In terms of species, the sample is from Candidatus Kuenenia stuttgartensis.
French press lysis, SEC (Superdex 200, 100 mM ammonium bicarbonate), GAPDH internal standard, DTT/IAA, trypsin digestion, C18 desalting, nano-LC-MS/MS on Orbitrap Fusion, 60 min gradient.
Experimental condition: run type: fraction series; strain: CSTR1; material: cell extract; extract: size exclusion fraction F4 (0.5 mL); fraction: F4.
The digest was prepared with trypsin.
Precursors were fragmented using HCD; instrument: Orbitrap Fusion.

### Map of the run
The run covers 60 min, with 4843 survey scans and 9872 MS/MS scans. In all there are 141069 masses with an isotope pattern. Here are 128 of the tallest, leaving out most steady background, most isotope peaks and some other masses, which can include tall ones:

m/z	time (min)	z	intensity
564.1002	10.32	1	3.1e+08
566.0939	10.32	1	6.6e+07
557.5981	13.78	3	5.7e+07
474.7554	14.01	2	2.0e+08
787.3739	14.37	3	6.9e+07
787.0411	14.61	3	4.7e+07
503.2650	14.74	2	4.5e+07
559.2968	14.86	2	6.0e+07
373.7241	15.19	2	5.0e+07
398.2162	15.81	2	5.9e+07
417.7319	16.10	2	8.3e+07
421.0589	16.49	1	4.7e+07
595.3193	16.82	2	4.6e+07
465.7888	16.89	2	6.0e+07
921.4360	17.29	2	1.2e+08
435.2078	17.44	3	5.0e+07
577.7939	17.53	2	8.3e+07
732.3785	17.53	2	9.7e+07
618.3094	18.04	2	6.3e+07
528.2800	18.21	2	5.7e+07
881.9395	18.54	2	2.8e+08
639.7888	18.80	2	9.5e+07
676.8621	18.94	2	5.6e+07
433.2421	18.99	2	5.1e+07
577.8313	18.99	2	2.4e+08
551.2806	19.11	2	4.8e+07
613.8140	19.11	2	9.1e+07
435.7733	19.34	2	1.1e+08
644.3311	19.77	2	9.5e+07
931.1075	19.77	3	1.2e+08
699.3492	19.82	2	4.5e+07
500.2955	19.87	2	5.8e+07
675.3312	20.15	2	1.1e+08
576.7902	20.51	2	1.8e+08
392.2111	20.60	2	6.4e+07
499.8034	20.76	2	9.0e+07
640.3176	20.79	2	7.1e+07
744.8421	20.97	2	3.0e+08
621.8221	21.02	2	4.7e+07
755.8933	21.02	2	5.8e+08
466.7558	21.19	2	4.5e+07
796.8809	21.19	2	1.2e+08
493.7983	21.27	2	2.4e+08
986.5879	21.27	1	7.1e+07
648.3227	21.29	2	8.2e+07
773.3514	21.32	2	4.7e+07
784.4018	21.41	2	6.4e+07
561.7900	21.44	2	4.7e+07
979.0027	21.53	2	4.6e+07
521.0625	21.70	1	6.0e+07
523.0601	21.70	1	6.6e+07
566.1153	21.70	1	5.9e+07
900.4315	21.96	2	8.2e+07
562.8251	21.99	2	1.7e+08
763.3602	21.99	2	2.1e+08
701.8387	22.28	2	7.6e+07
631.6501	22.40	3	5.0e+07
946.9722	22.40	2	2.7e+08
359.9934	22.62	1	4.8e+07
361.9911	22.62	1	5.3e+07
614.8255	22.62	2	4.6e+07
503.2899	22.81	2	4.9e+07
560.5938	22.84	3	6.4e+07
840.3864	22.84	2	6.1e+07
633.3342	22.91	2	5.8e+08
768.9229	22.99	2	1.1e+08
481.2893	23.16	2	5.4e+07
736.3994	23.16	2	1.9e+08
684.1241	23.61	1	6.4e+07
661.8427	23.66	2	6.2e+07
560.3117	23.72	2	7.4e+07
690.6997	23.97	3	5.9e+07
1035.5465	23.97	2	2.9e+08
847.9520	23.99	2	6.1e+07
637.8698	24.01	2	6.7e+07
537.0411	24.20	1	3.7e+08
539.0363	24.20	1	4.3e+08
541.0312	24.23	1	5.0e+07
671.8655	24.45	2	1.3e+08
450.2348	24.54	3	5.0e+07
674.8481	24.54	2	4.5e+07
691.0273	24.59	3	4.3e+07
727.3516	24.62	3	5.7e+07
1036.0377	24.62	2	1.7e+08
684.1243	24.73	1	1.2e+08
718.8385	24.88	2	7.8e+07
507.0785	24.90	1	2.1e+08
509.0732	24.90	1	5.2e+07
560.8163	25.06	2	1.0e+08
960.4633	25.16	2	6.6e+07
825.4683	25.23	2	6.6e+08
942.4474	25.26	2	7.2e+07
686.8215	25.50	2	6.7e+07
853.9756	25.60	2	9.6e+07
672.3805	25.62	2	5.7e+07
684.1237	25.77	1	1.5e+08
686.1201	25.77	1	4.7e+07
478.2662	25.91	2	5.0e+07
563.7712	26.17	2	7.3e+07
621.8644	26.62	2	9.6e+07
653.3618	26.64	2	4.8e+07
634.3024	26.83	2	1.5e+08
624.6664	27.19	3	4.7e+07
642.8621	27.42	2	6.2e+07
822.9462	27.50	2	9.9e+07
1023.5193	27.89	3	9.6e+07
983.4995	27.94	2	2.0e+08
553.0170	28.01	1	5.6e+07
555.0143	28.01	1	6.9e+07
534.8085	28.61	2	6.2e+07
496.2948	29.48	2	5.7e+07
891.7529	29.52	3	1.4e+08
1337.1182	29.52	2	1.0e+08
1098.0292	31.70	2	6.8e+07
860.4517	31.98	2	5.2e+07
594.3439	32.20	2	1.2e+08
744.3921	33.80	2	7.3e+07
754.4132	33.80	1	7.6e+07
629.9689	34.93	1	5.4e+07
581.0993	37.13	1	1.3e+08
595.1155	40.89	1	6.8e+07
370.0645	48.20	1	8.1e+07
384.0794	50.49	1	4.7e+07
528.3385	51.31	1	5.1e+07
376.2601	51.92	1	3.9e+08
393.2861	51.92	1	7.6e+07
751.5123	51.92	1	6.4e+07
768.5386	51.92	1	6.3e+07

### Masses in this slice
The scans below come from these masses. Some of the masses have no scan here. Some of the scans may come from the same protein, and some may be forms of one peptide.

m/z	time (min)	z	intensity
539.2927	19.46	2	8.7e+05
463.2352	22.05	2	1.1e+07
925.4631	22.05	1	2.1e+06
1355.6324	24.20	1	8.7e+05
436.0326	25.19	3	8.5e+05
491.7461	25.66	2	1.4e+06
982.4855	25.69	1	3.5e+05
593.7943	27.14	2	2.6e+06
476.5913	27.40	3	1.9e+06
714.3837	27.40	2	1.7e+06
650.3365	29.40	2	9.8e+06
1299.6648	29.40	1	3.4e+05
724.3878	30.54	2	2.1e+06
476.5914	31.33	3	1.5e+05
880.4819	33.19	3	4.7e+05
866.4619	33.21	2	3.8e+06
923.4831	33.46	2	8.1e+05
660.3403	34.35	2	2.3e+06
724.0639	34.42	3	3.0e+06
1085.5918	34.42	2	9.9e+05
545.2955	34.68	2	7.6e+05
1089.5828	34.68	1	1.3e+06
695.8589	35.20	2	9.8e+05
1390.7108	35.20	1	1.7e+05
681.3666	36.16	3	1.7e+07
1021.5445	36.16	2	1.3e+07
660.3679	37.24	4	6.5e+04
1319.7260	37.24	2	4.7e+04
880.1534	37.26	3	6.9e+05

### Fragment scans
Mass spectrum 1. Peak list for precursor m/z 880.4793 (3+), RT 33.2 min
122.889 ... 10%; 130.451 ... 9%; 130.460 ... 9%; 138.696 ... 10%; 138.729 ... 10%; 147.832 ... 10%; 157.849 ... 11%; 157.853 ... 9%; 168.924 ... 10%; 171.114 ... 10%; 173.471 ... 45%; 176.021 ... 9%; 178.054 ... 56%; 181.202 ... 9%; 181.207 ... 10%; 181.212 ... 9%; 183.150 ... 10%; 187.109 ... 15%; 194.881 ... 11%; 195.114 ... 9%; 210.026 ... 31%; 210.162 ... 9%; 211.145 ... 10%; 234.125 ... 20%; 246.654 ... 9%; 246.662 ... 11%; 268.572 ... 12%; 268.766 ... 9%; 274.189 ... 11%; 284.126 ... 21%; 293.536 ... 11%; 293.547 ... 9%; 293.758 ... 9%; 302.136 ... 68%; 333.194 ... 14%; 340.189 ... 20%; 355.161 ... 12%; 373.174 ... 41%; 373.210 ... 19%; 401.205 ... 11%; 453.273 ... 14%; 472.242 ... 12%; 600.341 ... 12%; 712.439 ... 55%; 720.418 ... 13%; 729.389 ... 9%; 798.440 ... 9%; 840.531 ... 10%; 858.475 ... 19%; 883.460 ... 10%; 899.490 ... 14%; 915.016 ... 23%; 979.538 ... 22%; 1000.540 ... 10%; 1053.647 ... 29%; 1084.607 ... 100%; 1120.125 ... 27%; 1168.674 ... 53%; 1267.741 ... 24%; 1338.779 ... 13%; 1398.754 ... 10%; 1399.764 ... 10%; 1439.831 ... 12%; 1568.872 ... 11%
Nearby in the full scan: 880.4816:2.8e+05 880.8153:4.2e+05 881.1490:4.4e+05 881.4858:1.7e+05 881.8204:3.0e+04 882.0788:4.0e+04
Marked peaks: y2 +VR 274.189 | y6 712.439 | y7 +K 840.531 | y9 +NV 1053.647 | y10 +N[+0.9840] 1168.674 | y11 +V 1267.741 | y12 +A 1338.779 | y13 +T 1439.831 | y13²⁺ 720.418 | y14 +E 1568.872 | y15²⁺ +F 858.475 | y16²⁺ +L 915.016 | y17²⁺ +E 979.538 | y19²⁺ +PI 1084.607 | y20²⁺ +A 1120.125 | b2 +VS 187.109 | b3 +D 302.136 | b4 +V 401.205 | b5 +A 472.242 | b3-H2O 284.126 | a4 373.210 | int VA 171.114 | int PI-CO 183.150 | int PI 211.145 | int PIE 340.189 | int SDVA 373.174 | int PIEL 453.273 | int PIELF 600.341 | int PIELFE 729.389
Candidate: VSDVAPIELFETAVN[+0.9840]NVKPLVEVR [98%]
Protein: Small ribosomal subunit protein uS7 (rpsG, Q1Q142, Kuenenia stuttgartiensis)

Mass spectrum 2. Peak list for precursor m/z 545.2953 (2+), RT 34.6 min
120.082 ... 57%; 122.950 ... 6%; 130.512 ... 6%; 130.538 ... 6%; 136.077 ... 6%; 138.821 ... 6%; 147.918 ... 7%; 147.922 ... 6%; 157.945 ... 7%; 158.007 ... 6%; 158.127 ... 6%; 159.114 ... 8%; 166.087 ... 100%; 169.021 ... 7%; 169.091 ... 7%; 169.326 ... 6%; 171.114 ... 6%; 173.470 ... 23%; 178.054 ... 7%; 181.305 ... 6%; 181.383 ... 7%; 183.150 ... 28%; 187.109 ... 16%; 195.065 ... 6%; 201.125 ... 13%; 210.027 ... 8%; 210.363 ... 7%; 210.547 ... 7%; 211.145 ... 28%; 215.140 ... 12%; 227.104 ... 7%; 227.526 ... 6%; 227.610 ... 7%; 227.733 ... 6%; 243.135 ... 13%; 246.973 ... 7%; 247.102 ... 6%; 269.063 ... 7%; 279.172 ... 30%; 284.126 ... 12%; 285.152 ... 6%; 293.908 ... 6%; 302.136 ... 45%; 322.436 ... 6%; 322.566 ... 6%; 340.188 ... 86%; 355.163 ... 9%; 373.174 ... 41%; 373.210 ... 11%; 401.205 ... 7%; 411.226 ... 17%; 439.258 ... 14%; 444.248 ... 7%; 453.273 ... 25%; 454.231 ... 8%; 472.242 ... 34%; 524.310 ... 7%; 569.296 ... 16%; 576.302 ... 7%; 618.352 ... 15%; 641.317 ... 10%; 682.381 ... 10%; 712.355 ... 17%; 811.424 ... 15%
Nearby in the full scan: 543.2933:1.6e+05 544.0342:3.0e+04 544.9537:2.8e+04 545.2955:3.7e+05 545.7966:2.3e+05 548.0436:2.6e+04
Against scan 1, the neutral mass is about 1549.84 Da lighter. The peaks in common include that scan's b2, b3, b4 and b5.
Marked peaks: y1 +F 166.087 | y2 +L 279.172 | y5 +PIE 618.352 | b2 +VS 187.109 | b3 +D 302.136 | b4 +V 401.205 | b5 +A 472.242 | b6 +P 569.296 | b7 +I 682.381 | b8 +E 811.424 | b3-H2O 284.126 | b5-H2O 454.231 | a2 159.114 | a4 373.210 | a5 444.248 | int PIE 340.188 | int SDVA 373.174 | int APIE 411.226 | int PIEL 453.273 | imm. F 120.082
Candidate: VSDVAPIELF [99%]
Protein: Small ribosomal subunit protein uS7 (rpsG, Q1Q142, Kuenenia stuttgartiensis)

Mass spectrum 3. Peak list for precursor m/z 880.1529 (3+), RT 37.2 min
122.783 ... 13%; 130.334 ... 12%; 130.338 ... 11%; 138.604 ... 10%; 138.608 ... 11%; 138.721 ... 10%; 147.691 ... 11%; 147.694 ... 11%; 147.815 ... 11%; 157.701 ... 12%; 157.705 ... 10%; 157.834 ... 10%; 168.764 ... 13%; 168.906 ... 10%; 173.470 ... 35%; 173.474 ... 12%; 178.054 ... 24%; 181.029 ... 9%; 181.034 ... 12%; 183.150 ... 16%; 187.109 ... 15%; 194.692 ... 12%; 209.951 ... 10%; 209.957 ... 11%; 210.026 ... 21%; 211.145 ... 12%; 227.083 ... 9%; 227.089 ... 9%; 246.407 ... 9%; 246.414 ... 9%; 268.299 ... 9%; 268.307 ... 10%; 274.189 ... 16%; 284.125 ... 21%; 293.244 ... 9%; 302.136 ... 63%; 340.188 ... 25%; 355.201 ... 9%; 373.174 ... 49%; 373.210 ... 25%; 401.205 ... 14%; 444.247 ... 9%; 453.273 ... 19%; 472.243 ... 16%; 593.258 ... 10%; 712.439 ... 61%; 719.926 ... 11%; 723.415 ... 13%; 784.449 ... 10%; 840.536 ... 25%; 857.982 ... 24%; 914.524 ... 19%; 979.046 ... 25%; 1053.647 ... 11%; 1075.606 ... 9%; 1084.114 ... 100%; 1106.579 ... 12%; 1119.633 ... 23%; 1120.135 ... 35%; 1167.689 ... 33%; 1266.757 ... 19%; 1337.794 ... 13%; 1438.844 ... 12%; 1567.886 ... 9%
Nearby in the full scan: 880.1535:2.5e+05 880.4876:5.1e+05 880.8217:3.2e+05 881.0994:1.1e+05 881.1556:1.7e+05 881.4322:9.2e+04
Relative to scan 1, the neutral mass is about 0.98 Da lighter. Recurring here: scan 1's b2, b3, b4, b5, y2, y6, y7 and y9. Moved by the same mass, divided by the ion's charge: scan 1's y10 to 1167.689, y11 to 1266.757, y12 to 1337.794, y13 to 1438.844, y13²⁺ to 719.926.
Marked peaks: y2 +VR 274.189 | y6 712.439 | y7 +K 840.536 | y9 +NV 1053.647 | y10 +N 1167.689 | y11 +V 1266.757 | y12 +A 1337.794 | y13 +T 1438.844 | y13²⁺ 719.926 | y14 +E 1567.886 | y14²⁺ 784.449 | y15²⁺ +F 857.982 | y16²⁺ +L 914.524 | y17²⁺ +E 979.046 | y19²⁺ +PI 1084.114 | y20²⁺ +A 1119.633 | b2 +VS 187.109 | b3 +D 302.136 | b4 +V 401.205 | b5 +A 472.243 | y19-NH3²⁺ 1075.606 | b3-H2O 284.125 | a4 373.210 | a5 444.247 | int PI-CO 183.150 | int PI 211.145 | int PIE 340.188 | int SDVA 373.174 | int PIEL 453.273 | y20²⁺+i 1120.135
Candidate: VSDVAPIELFETAVNNVKPLVEVR [99%]
Protein: Small ribosomal subunit protein uS7 (rpsG, Q1Q142, Kuenenia stuttgartiensis)

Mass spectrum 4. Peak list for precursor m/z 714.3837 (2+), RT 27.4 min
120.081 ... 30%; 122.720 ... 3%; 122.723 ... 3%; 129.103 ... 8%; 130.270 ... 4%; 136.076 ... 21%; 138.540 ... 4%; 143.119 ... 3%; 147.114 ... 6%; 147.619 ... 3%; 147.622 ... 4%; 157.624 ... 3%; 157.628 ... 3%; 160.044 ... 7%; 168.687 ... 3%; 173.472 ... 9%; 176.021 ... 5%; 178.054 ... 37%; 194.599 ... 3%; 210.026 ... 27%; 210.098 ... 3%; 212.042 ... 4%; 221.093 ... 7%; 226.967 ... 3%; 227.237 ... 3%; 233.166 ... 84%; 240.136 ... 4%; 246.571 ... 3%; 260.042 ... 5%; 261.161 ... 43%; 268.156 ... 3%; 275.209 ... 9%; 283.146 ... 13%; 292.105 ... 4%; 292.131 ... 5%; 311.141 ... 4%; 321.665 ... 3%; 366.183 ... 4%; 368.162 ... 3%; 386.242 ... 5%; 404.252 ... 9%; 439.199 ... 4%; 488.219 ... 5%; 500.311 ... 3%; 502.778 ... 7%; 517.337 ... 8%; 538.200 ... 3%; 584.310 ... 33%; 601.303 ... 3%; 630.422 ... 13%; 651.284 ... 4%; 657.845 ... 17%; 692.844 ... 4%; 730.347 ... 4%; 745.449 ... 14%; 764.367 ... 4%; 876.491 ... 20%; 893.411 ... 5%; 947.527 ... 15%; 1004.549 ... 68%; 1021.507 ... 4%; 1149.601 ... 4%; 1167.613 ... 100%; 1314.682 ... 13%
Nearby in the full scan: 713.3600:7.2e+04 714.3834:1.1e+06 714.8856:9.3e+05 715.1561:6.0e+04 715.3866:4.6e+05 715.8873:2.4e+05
Marked peaks: y1 +K 147.114 | y2 +K 275.209 | y3 +E 404.252 | y4 +I 517.337 | y5 +L 630.422 | y6 +D 745.449 | y7 +M 876.491 | y8 +A 947.527 | y9 +G 1004.549 | y9²⁺ 502.778 | y10 +Y 1167.613 | y10²⁺ 584.310 | y11 +F 1314.682 | y11²⁺ 657.845 | b2 +IF 261.161 | y1-H2O 129.103 | y3-H2O 386.242 | y4-NH3 500.311 | y10-H2O 1149.601 | a2 233.166 | int YG 221.093 | int FY-CO 283.146 | int YGA 292.131 | int FY 311.141 | int FYG 368.162 | int FYGA 439.199 | imm. F 120.081 | imm. Y 136.076
Candidate: IFYGAMDLIEKK [99%]
Protein: Small ribosomal subunit protein uS7 (rpsG, Q1Q142, Kuenenia stuttgartiensis)

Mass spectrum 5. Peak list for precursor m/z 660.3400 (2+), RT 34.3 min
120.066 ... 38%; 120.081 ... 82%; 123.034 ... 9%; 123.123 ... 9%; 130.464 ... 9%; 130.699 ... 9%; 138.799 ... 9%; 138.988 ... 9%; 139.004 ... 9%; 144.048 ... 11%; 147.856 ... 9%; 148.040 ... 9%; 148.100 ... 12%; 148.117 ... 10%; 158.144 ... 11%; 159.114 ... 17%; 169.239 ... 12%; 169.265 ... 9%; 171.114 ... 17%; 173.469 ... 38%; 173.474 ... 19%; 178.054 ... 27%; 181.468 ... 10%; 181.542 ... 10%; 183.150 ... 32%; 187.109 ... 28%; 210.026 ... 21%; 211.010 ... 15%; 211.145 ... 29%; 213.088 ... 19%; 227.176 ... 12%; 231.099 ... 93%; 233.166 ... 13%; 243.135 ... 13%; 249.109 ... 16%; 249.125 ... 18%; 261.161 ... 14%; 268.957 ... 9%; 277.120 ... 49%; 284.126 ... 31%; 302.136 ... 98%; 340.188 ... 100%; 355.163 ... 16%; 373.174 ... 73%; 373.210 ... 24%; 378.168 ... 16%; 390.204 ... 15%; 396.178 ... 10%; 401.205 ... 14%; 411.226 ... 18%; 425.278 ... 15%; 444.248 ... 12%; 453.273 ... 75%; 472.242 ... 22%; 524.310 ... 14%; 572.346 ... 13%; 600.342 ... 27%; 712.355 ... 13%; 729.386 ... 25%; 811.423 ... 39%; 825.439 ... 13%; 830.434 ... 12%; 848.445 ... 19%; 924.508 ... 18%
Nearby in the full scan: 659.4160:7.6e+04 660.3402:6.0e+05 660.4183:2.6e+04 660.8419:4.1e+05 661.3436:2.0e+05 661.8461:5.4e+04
Against scan 2, the neutral mass is about 230.09 Da heavier. The peaks in common include that scan's b2, b3, b4, b5 and b8. Moved by the same mass: scan 2's y1 to 396.178 (y3 here), y5 to 848.445 (y7 here).
Marked peaks: y1 +T 120.066 | y2 +E 249.109 | y3 +F 396.178 | y7 848.445 | b2 +VS 187.109 | b3 +D 302.136 | b4 +V 401.205 | b5 +A 472.242 | b8 +PIE 811.423 | b9 +L 924.508 | y2-H2O 231.099 | y3-H2O 378.168 | y7-H2O 830.434 | b3-H2O 284.126 | a2 159.114 | a4 373.210 | a5 444.248 | int PIE 340.188 | int SDVA 373.174 | int ELF 390.204 | int APIE 411.226 | int PIEL 453.273 | int PIELF 600.342 | int PIELFE 729.386 | imm. F 120.081
Candidate: VSDVAPIELFET [99%]
Protein: Small ribosomal subunit protein uS7 (rpsG, Q1Q142, Kuenenia stuttgartiensis)

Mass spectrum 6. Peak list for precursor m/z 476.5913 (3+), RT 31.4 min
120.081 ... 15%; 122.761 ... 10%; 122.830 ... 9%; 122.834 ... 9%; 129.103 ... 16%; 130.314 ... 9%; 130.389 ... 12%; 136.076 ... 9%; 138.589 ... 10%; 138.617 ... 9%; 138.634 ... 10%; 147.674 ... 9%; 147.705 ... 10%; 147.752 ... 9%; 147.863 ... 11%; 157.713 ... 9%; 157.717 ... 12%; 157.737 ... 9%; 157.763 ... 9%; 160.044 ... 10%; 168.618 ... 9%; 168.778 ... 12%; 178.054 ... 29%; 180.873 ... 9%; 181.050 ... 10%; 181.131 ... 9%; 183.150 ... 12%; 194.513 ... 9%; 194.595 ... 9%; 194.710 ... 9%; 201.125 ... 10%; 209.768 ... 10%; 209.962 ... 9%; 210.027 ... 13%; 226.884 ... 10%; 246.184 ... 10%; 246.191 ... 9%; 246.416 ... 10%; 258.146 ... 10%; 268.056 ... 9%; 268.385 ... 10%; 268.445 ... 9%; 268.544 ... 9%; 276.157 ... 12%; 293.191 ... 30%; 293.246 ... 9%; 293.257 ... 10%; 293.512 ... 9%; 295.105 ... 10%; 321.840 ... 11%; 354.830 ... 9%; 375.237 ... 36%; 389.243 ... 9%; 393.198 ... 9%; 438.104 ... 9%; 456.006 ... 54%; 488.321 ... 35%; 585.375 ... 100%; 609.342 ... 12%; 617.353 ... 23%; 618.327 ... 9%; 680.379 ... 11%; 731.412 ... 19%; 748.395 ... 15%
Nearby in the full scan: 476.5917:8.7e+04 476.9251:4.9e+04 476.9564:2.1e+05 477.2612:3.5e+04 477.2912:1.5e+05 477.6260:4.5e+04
Marked peaks: y2 +EK 276.157 | y3 +I 389.243 | y5 +DL 617.353 | y6 +M 748.395 | b5 609.342 | b6 +A 680.379 | y1-H2O 129.103 | y2-H2O 258.146 | imm. F 120.081 | imm. Y 136.076
Candidate: KIFYGAMDLIEK [80%]
Protein: Small ribosomal subunit protein uS7 (rpsG, Q1Q142, Kuenenia stuttgartiensis), if the peptide is right

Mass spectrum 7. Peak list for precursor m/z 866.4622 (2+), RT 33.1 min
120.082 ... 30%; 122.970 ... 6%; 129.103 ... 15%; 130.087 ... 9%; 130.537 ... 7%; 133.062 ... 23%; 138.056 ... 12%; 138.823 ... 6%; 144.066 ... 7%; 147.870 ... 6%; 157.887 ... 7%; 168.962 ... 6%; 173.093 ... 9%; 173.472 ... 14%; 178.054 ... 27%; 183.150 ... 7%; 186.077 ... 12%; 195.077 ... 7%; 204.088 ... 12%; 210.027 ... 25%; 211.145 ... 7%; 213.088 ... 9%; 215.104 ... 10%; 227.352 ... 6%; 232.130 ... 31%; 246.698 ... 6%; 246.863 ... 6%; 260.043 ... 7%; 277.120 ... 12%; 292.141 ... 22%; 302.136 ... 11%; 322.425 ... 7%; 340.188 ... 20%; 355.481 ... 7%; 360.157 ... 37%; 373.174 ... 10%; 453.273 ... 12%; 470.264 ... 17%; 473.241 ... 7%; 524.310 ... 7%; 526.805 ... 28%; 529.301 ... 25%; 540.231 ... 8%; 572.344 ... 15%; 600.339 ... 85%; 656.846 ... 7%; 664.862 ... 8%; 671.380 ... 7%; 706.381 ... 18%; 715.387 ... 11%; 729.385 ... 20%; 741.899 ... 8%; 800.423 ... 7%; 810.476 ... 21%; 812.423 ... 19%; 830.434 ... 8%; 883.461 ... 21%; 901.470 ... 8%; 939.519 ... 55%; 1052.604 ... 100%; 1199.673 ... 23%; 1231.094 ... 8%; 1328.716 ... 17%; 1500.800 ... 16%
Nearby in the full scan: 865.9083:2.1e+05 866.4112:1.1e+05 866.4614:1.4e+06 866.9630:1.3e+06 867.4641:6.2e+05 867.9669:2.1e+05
Marked peaks: y1 +N 133.062 | y2 +V 232.130 | b5 529.301 | b6 +A 600.339 | b8 +PI 810.476 | b9 +E 939.519 | b9²⁺ 470.264 | b10 +L 1052.604 | b10²⁺ 526.805 | b11 +F 1199.673 | b12 +E 1328.716 | b12²⁺ 664.862 | b13²⁺ +T 715.387 | b14 +A 1500.800 | y2-NH3 215.104 | b2-NH3 211.145 | b13-H2O²⁺ 706.381 | b14-H2O²⁺ 741.899 | a6 572.344 | int TA 173.093 | int FE 277.120 | int VSD 302.136 | int PIE 340.188 | int SDVA 373.174 | int PIEL 453.273 | int PIELFE 729.385 | imm. F 120.082
Candidate: KVSDVAPIELFETAVN [99%]
Protein: Small ribosomal subunit protein uS7 (rpsG, Q1Q142, Kuenenia stuttgartiensis)

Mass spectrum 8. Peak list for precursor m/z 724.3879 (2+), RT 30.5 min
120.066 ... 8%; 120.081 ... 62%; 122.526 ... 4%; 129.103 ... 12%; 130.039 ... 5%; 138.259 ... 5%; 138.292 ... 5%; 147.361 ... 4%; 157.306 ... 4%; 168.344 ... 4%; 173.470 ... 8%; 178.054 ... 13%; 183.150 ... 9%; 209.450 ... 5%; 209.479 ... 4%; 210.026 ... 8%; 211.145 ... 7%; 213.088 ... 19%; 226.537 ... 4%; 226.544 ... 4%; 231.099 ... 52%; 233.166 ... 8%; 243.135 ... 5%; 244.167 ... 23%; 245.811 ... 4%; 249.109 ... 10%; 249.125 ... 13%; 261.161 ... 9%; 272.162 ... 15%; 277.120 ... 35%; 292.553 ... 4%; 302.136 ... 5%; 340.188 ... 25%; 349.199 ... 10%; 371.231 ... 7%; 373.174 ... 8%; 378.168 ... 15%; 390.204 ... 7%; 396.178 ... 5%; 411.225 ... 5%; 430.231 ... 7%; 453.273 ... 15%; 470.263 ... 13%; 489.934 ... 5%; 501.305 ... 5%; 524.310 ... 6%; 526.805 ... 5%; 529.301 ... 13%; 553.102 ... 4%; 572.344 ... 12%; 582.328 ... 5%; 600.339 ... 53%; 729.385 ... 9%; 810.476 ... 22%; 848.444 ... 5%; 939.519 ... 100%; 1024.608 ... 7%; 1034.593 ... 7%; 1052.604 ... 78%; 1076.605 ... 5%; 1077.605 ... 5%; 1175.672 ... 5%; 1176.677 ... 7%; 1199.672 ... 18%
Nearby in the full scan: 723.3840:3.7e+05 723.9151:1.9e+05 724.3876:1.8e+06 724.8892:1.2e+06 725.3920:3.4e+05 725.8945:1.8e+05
Against scan 5, the neutral mass is about 128.10 Da heavier. Recurring here: scan 5's y1, y2, y3 and y7. Moved by the same mass: scan 5's b3 to 430.231 (b4 here), b4 to 529.301 (b5 here), b5 to 600.339 (b6 here), b8 to 939.519 (b9 here), b9 to 1052.604 (b10 here).
Marked peaks: y1 +T 120.066 | y2 +E 249.109 | y3 +F 396.178 | y7 848.444 | b4 430.231 | b5 +V 529.301 | b6 +A 600.339 | b7²⁺ +P 349.199 | b8 +I 810.476 | b9 +E 939.519 | b9²⁺ 470.263 | b10 +L 1052.604 | b10²⁺ 526.805 | b11 +F 1199.672 | y2-H2O 231.099 | y3-H2O 378.168 | b2-NH3 211.145 | b6-H2O 582.328 | b10-H2O 1034.593 | a5 501.305 | a6 572.344 | a10 1024.608 | int LF-CO 233.166 | int IE 243.135 | int FE-CO 249.125 | int LF 261.161 | int FE 277.120 | int VSD 302.136 | int PIE 340.188 | int SDVA 373.174 | int ELF 390.204 | int APIE 411.225 | int PIEL 453.273 | int PIELFE 729.385 | imm. F 120.081
Candidate: KVSDVAPIELFET [99%]
Protein: Small ribosomal subunit protein uS7 (rpsG, Q1Q142, Kuenenia stuttgartiensis)

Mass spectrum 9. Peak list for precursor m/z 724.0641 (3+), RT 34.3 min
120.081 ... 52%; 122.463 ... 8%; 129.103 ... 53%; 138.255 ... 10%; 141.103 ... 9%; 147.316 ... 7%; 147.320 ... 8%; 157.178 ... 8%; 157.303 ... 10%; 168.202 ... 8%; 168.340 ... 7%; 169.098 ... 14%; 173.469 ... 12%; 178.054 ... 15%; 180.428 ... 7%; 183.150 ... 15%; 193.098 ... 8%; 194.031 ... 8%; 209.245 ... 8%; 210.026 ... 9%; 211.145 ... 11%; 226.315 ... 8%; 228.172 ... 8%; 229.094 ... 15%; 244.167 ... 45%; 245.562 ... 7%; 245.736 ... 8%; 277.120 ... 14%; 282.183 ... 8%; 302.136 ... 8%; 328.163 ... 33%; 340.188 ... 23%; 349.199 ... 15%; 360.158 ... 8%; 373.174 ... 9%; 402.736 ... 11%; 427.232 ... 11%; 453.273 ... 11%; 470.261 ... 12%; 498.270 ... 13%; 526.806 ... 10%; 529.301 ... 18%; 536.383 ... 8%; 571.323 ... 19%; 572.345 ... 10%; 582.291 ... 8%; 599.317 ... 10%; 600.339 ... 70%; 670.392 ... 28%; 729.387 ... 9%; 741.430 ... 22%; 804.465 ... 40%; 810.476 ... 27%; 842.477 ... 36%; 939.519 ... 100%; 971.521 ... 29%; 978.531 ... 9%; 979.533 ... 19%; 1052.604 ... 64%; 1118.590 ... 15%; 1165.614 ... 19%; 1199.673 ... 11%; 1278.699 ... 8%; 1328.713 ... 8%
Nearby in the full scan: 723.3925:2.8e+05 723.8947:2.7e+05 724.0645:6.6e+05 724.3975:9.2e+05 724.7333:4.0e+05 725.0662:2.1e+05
Against scan 7, this peptide measures about 438.26 Da heavier. The peaks in common include scan 7's b6, b8, b9, b9²⁺, b10, b10²⁺, b11 and b12. Moved by the same mass: scan 7's y1 to 571.323 (y5 here), y2 to 670.392 (y6 here).
Marked peaks: y2 +KP 244.167 | y5 +NNV 571.323 | y6 +V 670.392 | y7 +A 741.430 | y8 +T 842.477 | y9 +E 971.521 | y10 +F 1118.590 | b2 +KV 228.172 | b5 +SDV 529.301 | b6 +A 600.339 | b7²⁺ +P 349.199 | b8 +I 810.476 | b9 +E 939.519 | b9²⁺ 470.261 | b10 +L 1052.604 | b10²⁺ 526.806 | b11 +F 1199.673 | b12 +E 1328.713 | b2-NH3 211.145 | a6 572.345 | int AP-CO 141.103 | int AP 169.098 | int NN 229.094 | int FE 277.120 | int API 282.183 | int VSD 302.136 | int VNN 328.163 | int PIE 340.188 | int SDVA 373.174 | int VNNV 427.232 | int PIEL 453.273 | int PIELFE 729.387 | imm. F 120.081
Candidate: KVSDVAPIELFETAVNNVKP [99%]
Protein: Small ribosomal subunit protein uS7 (rpsG, Q1Q142, Kuenenia stuttgartiensis)

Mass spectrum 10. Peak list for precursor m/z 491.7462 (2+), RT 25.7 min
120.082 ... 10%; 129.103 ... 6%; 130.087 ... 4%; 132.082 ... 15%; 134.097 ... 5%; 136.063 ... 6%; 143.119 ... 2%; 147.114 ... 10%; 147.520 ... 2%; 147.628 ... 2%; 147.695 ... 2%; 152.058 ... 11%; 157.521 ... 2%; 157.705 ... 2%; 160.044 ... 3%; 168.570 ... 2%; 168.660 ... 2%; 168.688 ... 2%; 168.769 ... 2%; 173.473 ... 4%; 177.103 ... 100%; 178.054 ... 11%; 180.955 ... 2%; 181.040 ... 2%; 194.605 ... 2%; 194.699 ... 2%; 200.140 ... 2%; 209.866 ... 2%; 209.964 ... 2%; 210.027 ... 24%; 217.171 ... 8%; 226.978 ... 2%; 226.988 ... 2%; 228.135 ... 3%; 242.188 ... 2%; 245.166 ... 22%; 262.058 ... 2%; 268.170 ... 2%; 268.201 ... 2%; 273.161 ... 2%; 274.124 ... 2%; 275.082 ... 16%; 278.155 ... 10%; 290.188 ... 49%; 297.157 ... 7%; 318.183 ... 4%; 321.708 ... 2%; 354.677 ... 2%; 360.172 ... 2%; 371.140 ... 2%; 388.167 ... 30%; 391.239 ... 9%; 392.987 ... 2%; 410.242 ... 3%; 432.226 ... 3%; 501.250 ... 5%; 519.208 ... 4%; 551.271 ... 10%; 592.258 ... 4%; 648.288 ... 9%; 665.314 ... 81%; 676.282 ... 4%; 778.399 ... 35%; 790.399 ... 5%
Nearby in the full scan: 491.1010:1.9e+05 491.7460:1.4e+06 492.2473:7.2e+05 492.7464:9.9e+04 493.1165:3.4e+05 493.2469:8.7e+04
Marked peaks: y1 +K 147.114 | y2 +M 278.155 | y3 +L 391.239 | y4 +C[+57.0215] 551.271 | y5 +N 665.314 | y6 +I 778.399 | b2 +[+57.0215]-FI 318.183 | b3 +N 432.226 | b4 +C[+57.0215] 592.258 | y1-H2O 129.103 | y1-NH3 130.087 | y5-NH3 648.288 | a1 177.103 | a2 290.188 | int IN-CO 200.140 | int IN 228.135 | int C[+57.0215]L 274.124 | int NC[+57.0215] 275.082 | int INC[+57.0215] 388.167 | int INC[+57.0215]L 501.250 | int NC[+57.0215]LM 519.208 | imm. F 120.082
Candidate: [+57.0215]-FINC[+57.0215]LMK [85%]
Protein: Small ribosomal subunit protein uS7 (rpsG, Q1Q142, Kuenenia stuttgartiensis)

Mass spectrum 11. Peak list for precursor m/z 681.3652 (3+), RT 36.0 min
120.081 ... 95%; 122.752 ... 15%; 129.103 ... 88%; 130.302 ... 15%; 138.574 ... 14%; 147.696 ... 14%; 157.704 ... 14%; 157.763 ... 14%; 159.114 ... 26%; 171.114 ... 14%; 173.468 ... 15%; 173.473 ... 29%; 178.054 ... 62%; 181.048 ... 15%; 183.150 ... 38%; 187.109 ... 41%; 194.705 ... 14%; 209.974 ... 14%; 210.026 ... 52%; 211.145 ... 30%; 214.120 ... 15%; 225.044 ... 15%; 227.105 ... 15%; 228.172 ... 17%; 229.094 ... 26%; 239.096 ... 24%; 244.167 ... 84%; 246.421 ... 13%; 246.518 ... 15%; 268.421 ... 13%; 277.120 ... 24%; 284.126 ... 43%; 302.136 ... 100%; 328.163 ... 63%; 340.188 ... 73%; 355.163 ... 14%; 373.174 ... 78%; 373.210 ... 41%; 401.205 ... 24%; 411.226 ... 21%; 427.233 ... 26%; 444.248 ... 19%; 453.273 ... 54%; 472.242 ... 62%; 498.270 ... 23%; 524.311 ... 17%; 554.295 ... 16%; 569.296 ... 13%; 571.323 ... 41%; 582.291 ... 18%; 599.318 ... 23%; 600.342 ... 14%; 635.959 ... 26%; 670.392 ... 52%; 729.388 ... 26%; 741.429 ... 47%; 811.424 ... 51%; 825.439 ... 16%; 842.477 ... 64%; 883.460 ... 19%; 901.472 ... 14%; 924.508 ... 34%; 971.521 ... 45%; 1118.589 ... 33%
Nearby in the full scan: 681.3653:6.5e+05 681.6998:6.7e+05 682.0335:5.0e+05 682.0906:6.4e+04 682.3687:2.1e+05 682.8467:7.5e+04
Relative to scan 9, this peptide measures about 128.10 Da lighter. The peaks in common include scan 9's y2, y5, y6, y7, y8, y9 and y10. Shifted by that mass: that scan's b5 to 401.205 (b4 here), b6 to 472.242 (b5 here), b9 to 811.424 (b8 here), b10 to 924.508 (b9 here).
Marked peaks: y2 +KP 244.167 | y5 +NNV 571.323 | y6 +V 670.392 | y7 +A 741.429 | y8 +T 842.477 | y9 +E 971.521 | y10 +F 1118.589 | b2 +VS 187.109 | b3 +D 302.136 | b4 +V 401.205 | b5 +A 472.242 | b6 +P 569.296 | b8 +IE 811.424 | b9 +L 924.508 | y5-NH3 554.295 | b3-H2O 284.126 | a2 159.114 | a4 373.210 | a5 444.248 | int VA 171.114 | int PI-CO 183.150 | int PI 211.145 | int VN 214.120 | int VK 228.172 | int NN 229.094 | int FE 277.120 | int VNN 328.163 | int PIE 340.188 | int SDVA 373.174 | int APIE 411.226 | int VNNV 427.233 | int PIEL 453.273 | int PIELF 600.342 | int PIELFE 729.388 | imm. F 120.081
Candidate: VSDVAPIELFETAVNNVKP [99%]
Protein: Small ribosomal subunit protein uS7 (rpsG, Q1Q142, Kuenenia stuttgartiensis)

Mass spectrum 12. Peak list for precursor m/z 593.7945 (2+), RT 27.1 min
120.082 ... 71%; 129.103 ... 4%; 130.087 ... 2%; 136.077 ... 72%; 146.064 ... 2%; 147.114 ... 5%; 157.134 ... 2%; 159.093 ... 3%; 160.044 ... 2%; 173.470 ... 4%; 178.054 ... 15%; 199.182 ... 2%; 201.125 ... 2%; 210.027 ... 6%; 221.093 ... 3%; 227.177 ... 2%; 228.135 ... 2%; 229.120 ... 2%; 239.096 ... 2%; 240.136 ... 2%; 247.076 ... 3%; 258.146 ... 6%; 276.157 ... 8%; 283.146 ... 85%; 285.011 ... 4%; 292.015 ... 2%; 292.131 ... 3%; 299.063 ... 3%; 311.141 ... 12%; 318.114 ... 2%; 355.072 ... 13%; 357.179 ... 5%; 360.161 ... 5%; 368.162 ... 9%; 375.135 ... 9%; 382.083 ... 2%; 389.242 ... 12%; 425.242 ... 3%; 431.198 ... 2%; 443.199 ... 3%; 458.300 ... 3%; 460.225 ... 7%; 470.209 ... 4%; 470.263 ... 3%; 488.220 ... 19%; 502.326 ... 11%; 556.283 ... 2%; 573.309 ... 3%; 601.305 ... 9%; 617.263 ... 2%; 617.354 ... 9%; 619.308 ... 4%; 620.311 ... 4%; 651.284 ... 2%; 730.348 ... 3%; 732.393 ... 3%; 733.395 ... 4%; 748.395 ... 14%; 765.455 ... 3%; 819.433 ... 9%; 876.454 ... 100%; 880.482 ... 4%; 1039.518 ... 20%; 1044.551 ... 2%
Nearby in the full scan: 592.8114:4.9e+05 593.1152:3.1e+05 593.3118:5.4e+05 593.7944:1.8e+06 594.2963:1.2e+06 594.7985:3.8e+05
Against scan 4, this peptide measures about 241.18 Da lighter. Recurring here: scan 4's y1. Moved by the same mass: that scan's y4 to 276.157 (y2 here), y5 to 389.242 (y3 here).
Marked peaks: y1 +K 147.114 | y2 +E 276.157 | y3 +I 389.242 | y4 +L 502.326 | y5 +D 617.354 | y6 +M 748.395 | y7 +A 819.433 | y8 +G 876.454 | y9 +Y 1039.518 | b2 +FY 311.141 | b3 +G 368.162 | y1-H2O 129.103 | y1-NH3 130.087 | y2-H2O 258.146 | a2 283.146 | int LI-CO 199.182 | int DL-CO 201.125 | int YG 221.093 | int LI 227.177 | int DL 229.120 | int MD 247.076 | int YGA 292.131 | int AMD 318.114 | int MDL 360.161 | int GAMD 375.135 | int AMDL 431.198 | imm. F 120.082 | imm. Y 136.077
Candidate: FYGAMDLIEK [99%]
Protein: Small ribosomal subunit protein uS7 (rpsG, Q1Q142, Kuenenia stuttgartiensis)

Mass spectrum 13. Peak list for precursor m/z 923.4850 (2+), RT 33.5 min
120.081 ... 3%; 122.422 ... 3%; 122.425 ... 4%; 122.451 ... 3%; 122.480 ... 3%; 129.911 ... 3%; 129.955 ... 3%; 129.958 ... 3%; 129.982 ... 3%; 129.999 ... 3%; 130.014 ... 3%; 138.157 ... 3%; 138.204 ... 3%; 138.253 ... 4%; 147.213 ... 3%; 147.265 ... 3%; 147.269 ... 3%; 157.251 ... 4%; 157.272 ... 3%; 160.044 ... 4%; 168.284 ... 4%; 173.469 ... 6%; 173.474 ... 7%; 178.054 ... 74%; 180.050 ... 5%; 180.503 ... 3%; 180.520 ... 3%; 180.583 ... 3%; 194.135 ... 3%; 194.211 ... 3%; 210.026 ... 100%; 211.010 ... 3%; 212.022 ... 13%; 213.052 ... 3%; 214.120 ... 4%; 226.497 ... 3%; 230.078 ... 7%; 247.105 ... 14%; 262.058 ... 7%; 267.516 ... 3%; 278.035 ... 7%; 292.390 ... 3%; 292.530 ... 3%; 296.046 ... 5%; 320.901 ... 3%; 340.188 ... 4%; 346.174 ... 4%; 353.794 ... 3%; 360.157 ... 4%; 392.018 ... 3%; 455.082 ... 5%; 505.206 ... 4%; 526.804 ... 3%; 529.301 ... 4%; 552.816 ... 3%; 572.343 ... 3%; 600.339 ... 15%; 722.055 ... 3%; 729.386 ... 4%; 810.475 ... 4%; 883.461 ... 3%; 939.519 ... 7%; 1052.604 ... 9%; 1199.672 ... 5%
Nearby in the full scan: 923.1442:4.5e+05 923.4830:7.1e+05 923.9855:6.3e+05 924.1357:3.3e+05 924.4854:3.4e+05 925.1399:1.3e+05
Compared with scan 7, the neutral mass is about 114.05 Da heavier. Shared peaks include that scan's b5, b6, b8, b9, b10, b10²⁺ and b11. Shifted by that mass: that scan's y1 to 247.105 (y2 here), y2 to 346.174 (y3 here).
Marked peaks: y2 +NN 247.105 | y3 +V 346.174 | b5 529.301 | b6 +A 600.339 | b8 +PI 810.475 | b9 +E 939.519 | b10 +L 1052.604 | b10²⁺ 526.804 | b11 +F 1199.672 | y2-NH3 230.078 | a6 572.343 | imm. F 120.081
Candidate: KVSDVAPIELFETAVNN [99%]
Protein: Small ribosomal subunit protein uS7 (rpsG, Q1Q142, Kuenenia stuttgartiensis)

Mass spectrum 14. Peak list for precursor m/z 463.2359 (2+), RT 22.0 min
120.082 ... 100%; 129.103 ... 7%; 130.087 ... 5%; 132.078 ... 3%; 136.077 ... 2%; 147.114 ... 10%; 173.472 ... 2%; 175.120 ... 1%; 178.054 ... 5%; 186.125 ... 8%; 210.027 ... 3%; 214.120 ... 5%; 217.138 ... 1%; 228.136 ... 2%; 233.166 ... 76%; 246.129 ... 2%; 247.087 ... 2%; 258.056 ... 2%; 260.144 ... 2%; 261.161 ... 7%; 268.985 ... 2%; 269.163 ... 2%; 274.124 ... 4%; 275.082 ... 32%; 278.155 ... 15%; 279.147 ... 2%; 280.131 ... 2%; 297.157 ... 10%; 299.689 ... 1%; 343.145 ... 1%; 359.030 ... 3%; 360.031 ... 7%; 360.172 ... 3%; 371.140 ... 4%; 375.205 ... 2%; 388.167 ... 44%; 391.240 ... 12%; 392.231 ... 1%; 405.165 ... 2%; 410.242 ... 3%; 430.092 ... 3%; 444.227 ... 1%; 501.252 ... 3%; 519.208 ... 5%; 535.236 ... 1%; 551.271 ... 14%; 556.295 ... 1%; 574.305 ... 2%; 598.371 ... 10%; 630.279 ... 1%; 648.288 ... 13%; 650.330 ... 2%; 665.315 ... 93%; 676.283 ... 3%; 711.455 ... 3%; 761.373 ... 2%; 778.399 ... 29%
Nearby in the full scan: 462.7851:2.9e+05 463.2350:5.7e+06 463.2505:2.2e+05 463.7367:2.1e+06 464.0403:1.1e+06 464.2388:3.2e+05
Compared with scan 10, the neutral mass is about 57.02 Da lighter. Shared peaks include scan 10's y1, y2, y3, y4, y5 and y6. Shifted by that mass: that scan's b2 to 261.161, b3 to 375.205, b4 to 535.236.
Marked peaks: y1 +K 147.114 | y2 +M 278.155 | y3 +L 391.240 | y4 +C[+57.0215] 551.271 | y5 +N 665.315 | y6 +I 778.399 | b2 +FI 261.161 | b3 +N 375.205 | b4 +C[+57.0215] 535.236 | y1-H2O 129.103 | y1-NH3 130.087 | y2-H2O 260.144 | y5-NH3 648.288 | y6-NH3 761.373 | a2 233.166 | int IN 228.136 | int C[+57.0215]L-CO 246.129 | int NC[+57.0215]-CO 247.087 | int C[+57.0215]L 274.124 | int NC[+57.0215] 275.082 | int INC[+57.0215] 388.167 | int C[+57.0215]LM 405.165 | int INC[+57.0215]L 501.252 | int NC[+57.0215]LM 519.208 | imm. F 120.082
Candidate: FINC[+57.0215]LMK [99%]
Protein: Small ribosomal subunit protein uS7 (rpsG, Q1Q142, Kuenenia stuttgartiensis)

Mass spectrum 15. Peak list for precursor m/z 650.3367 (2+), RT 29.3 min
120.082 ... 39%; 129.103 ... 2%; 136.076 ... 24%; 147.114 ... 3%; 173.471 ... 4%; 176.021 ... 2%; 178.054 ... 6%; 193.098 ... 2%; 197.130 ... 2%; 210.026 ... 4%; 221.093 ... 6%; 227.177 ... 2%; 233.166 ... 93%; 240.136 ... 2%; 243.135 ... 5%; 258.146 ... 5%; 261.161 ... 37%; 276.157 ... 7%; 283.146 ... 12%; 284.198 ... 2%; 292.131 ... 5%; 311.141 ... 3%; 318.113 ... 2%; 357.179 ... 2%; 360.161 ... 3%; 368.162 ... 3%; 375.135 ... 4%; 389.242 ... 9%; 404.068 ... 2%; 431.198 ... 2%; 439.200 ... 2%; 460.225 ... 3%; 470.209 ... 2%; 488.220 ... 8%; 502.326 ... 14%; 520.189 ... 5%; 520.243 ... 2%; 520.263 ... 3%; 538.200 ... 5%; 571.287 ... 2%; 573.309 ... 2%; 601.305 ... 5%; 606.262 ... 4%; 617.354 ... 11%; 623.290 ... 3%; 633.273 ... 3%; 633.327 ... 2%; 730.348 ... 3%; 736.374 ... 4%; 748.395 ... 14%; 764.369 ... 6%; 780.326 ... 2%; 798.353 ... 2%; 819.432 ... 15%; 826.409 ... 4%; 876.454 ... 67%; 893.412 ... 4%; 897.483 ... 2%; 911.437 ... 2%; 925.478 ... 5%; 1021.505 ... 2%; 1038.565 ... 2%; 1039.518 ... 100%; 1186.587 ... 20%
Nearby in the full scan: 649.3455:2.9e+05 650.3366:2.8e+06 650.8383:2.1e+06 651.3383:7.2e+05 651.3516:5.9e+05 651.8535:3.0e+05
Against scan 12, this peptide measures about 113.08 Da heavier. Shared peaks include that scan's y2, y3, y4, y5, y6, y7, y8 and y9.
Marked peaks: y1 +K 147.114 | y2 +E 276.157 | y3 +I 389.242 | y4 +L 502.326 | y5 +D 617.354 | y6 +M 748.395 | y7 +A 819.432 | y8 +G 876.454 | y9 +Y 1039.518 | y9²⁺ 520.263 | y10 +F 1186.587 | b2 +IF 261.161 | b7 798.353 | b8 +L 911.437 | y1-H2O 129.103 | y2-H2O 258.146 | y9-H2O 1021.505 | a2 233.166 | int YG-CO 193.098 | int YG 221.093 | int LI 227.177 | int IE 243.135 | int FY-CO 283.146 | int YGA 292.131 | int FY 311.141 | int AMD 318.113 | int MDL 360.161 | int FYG 368.162 | int GAMD 375.135 | int AMDL 431.198 | int FYGA 439.200 | imm. F 120.082 | imm. Y 136.076
Candidate: IFYGAMDLIEK [99%]
Protein: Small ribosomal subunit protein uS7 (rpsG, Q1Q142, Kuenenia stuttgartiensis)

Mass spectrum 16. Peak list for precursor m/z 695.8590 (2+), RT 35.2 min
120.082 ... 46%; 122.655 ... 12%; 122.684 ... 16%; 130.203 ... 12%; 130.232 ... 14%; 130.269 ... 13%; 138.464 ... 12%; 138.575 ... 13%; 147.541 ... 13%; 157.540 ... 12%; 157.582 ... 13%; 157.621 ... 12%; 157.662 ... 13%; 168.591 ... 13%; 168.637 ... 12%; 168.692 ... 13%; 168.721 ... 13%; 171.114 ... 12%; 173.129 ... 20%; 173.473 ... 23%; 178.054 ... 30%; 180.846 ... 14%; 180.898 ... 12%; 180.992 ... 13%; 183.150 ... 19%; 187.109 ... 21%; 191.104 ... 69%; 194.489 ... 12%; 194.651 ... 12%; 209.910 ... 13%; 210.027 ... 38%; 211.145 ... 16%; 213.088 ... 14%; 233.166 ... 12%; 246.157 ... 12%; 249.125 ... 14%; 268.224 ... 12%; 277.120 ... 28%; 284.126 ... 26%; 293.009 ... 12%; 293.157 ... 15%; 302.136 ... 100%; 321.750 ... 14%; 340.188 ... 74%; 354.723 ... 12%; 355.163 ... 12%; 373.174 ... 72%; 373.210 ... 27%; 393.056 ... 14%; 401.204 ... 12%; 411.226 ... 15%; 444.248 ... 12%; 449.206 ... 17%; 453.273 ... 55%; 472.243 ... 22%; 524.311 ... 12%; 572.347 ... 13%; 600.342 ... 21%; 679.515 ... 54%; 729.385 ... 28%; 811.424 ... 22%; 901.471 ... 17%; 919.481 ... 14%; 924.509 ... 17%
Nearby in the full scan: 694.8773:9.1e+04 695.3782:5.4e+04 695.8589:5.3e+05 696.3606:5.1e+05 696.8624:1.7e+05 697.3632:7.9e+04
Compared with scan 5, this peptide measures about 71.04 Da heavier. The peaks in common include that scan's b2, b3, b4, b5, b8 and b9. Shifted by that mass: that scan's y1 to 191.104 (y2 here), y7 to 919.481 (y8 here).
Marked peaks: y2 +TA 191.104 | y8 919.481 | b2 +VS 187.109 | b3 +D 302.136 | b4 +V 401.204 | b5 +A 472.243 | b8 +PIE 811.424 | b9 +L 924.509 | y4-H2O 449.206 | y8-H2O 901.471 | b3-H2O 284.126 | a4 373.210 | a5 444.248 | int PIE 340.188 | int SDVA 373.174 | int APIE 411.226 | int PIEL 453.273 | int PIELF 600.342 | int PIELFE 729.385 | imm. F 120.082
Candidate: VSDVAPIELFETA [99%]
Protein: Small ribosomal subunit protein uS7 (rpsG, Q1Q142, Kuenenia stuttgartiensis)

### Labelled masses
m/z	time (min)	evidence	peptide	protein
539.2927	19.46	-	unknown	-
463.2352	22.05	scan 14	FINC[+57.0215]LMK	rpsG
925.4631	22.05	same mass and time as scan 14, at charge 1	FINC[+57.0215]LMK	rpsG
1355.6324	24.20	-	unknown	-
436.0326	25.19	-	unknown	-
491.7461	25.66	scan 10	[+57.0215]-FINC[+57.0215]LMK	rpsG
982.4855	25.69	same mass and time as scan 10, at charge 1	[+57.0215]-FINC[+57.0215]LMK	rpsG
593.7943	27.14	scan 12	FYGAMDLIEK	rpsG
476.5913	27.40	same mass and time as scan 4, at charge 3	IFYGAMDLIEKK	rpsG
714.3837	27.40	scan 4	IFYGAMDLIEKK	rpsG
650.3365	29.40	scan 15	IFYGAMDLIEK	rpsG
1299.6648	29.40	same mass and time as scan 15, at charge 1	IFYGAMDLIEK	rpsG
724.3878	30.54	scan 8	KVSDVAPIELFET	rpsG
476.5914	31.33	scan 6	KIFYGAMDLIEK (uncertain)	rpsG, if the peptide is right
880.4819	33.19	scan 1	VSDVAPIELFETAVN[+0.9840]NVKPLVEVR	rpsG
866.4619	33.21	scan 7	KVSDVAPIELFETAVN	rpsG
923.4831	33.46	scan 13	KVSDVAPIELFETAVNN	rpsG
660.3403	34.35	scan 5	VSDVAPIELFET	rpsG
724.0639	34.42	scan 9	KVSDVAPIELFETAVNNVKP	rpsG
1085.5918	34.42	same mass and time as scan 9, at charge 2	KVSDVAPIELFETAVNNVKP	rpsG
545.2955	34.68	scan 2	VSDVAPIELF	rpsG
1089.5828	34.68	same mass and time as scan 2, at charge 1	VSDVAPIELF	rpsG
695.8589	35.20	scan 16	VSDVAPIELFETA	rpsG
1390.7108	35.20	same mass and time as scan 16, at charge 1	VSDVAPIELFETA	rpsG
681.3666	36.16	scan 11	VSDVAPIELFETAVNNVKP	rpsG
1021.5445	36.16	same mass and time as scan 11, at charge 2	VSDVAPIELFETAVNNVKP	rpsG
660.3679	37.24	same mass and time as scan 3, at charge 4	VSDVAPIELFETAVNNVKPLVEVR	rpsG
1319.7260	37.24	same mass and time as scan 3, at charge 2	VSDVAPIELFETAVNNVKPLVEVR	rpsG
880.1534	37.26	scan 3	VSDVAPIELFETAVNNVKPLVEVR	rpsG

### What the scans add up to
- Scans 1, 2, 3, 4, 5, 7, 8, 9, 10, 11, 12, 13, 14, 15 and 16: 13 peptides of Small ribosomal subunit protein uS7 (rpsG, Q1Q142, Kuenenia stuttgartiensis). These scans cover residues 26-32 and 42-77 of its 160 residues. Scan 6 may belong here too.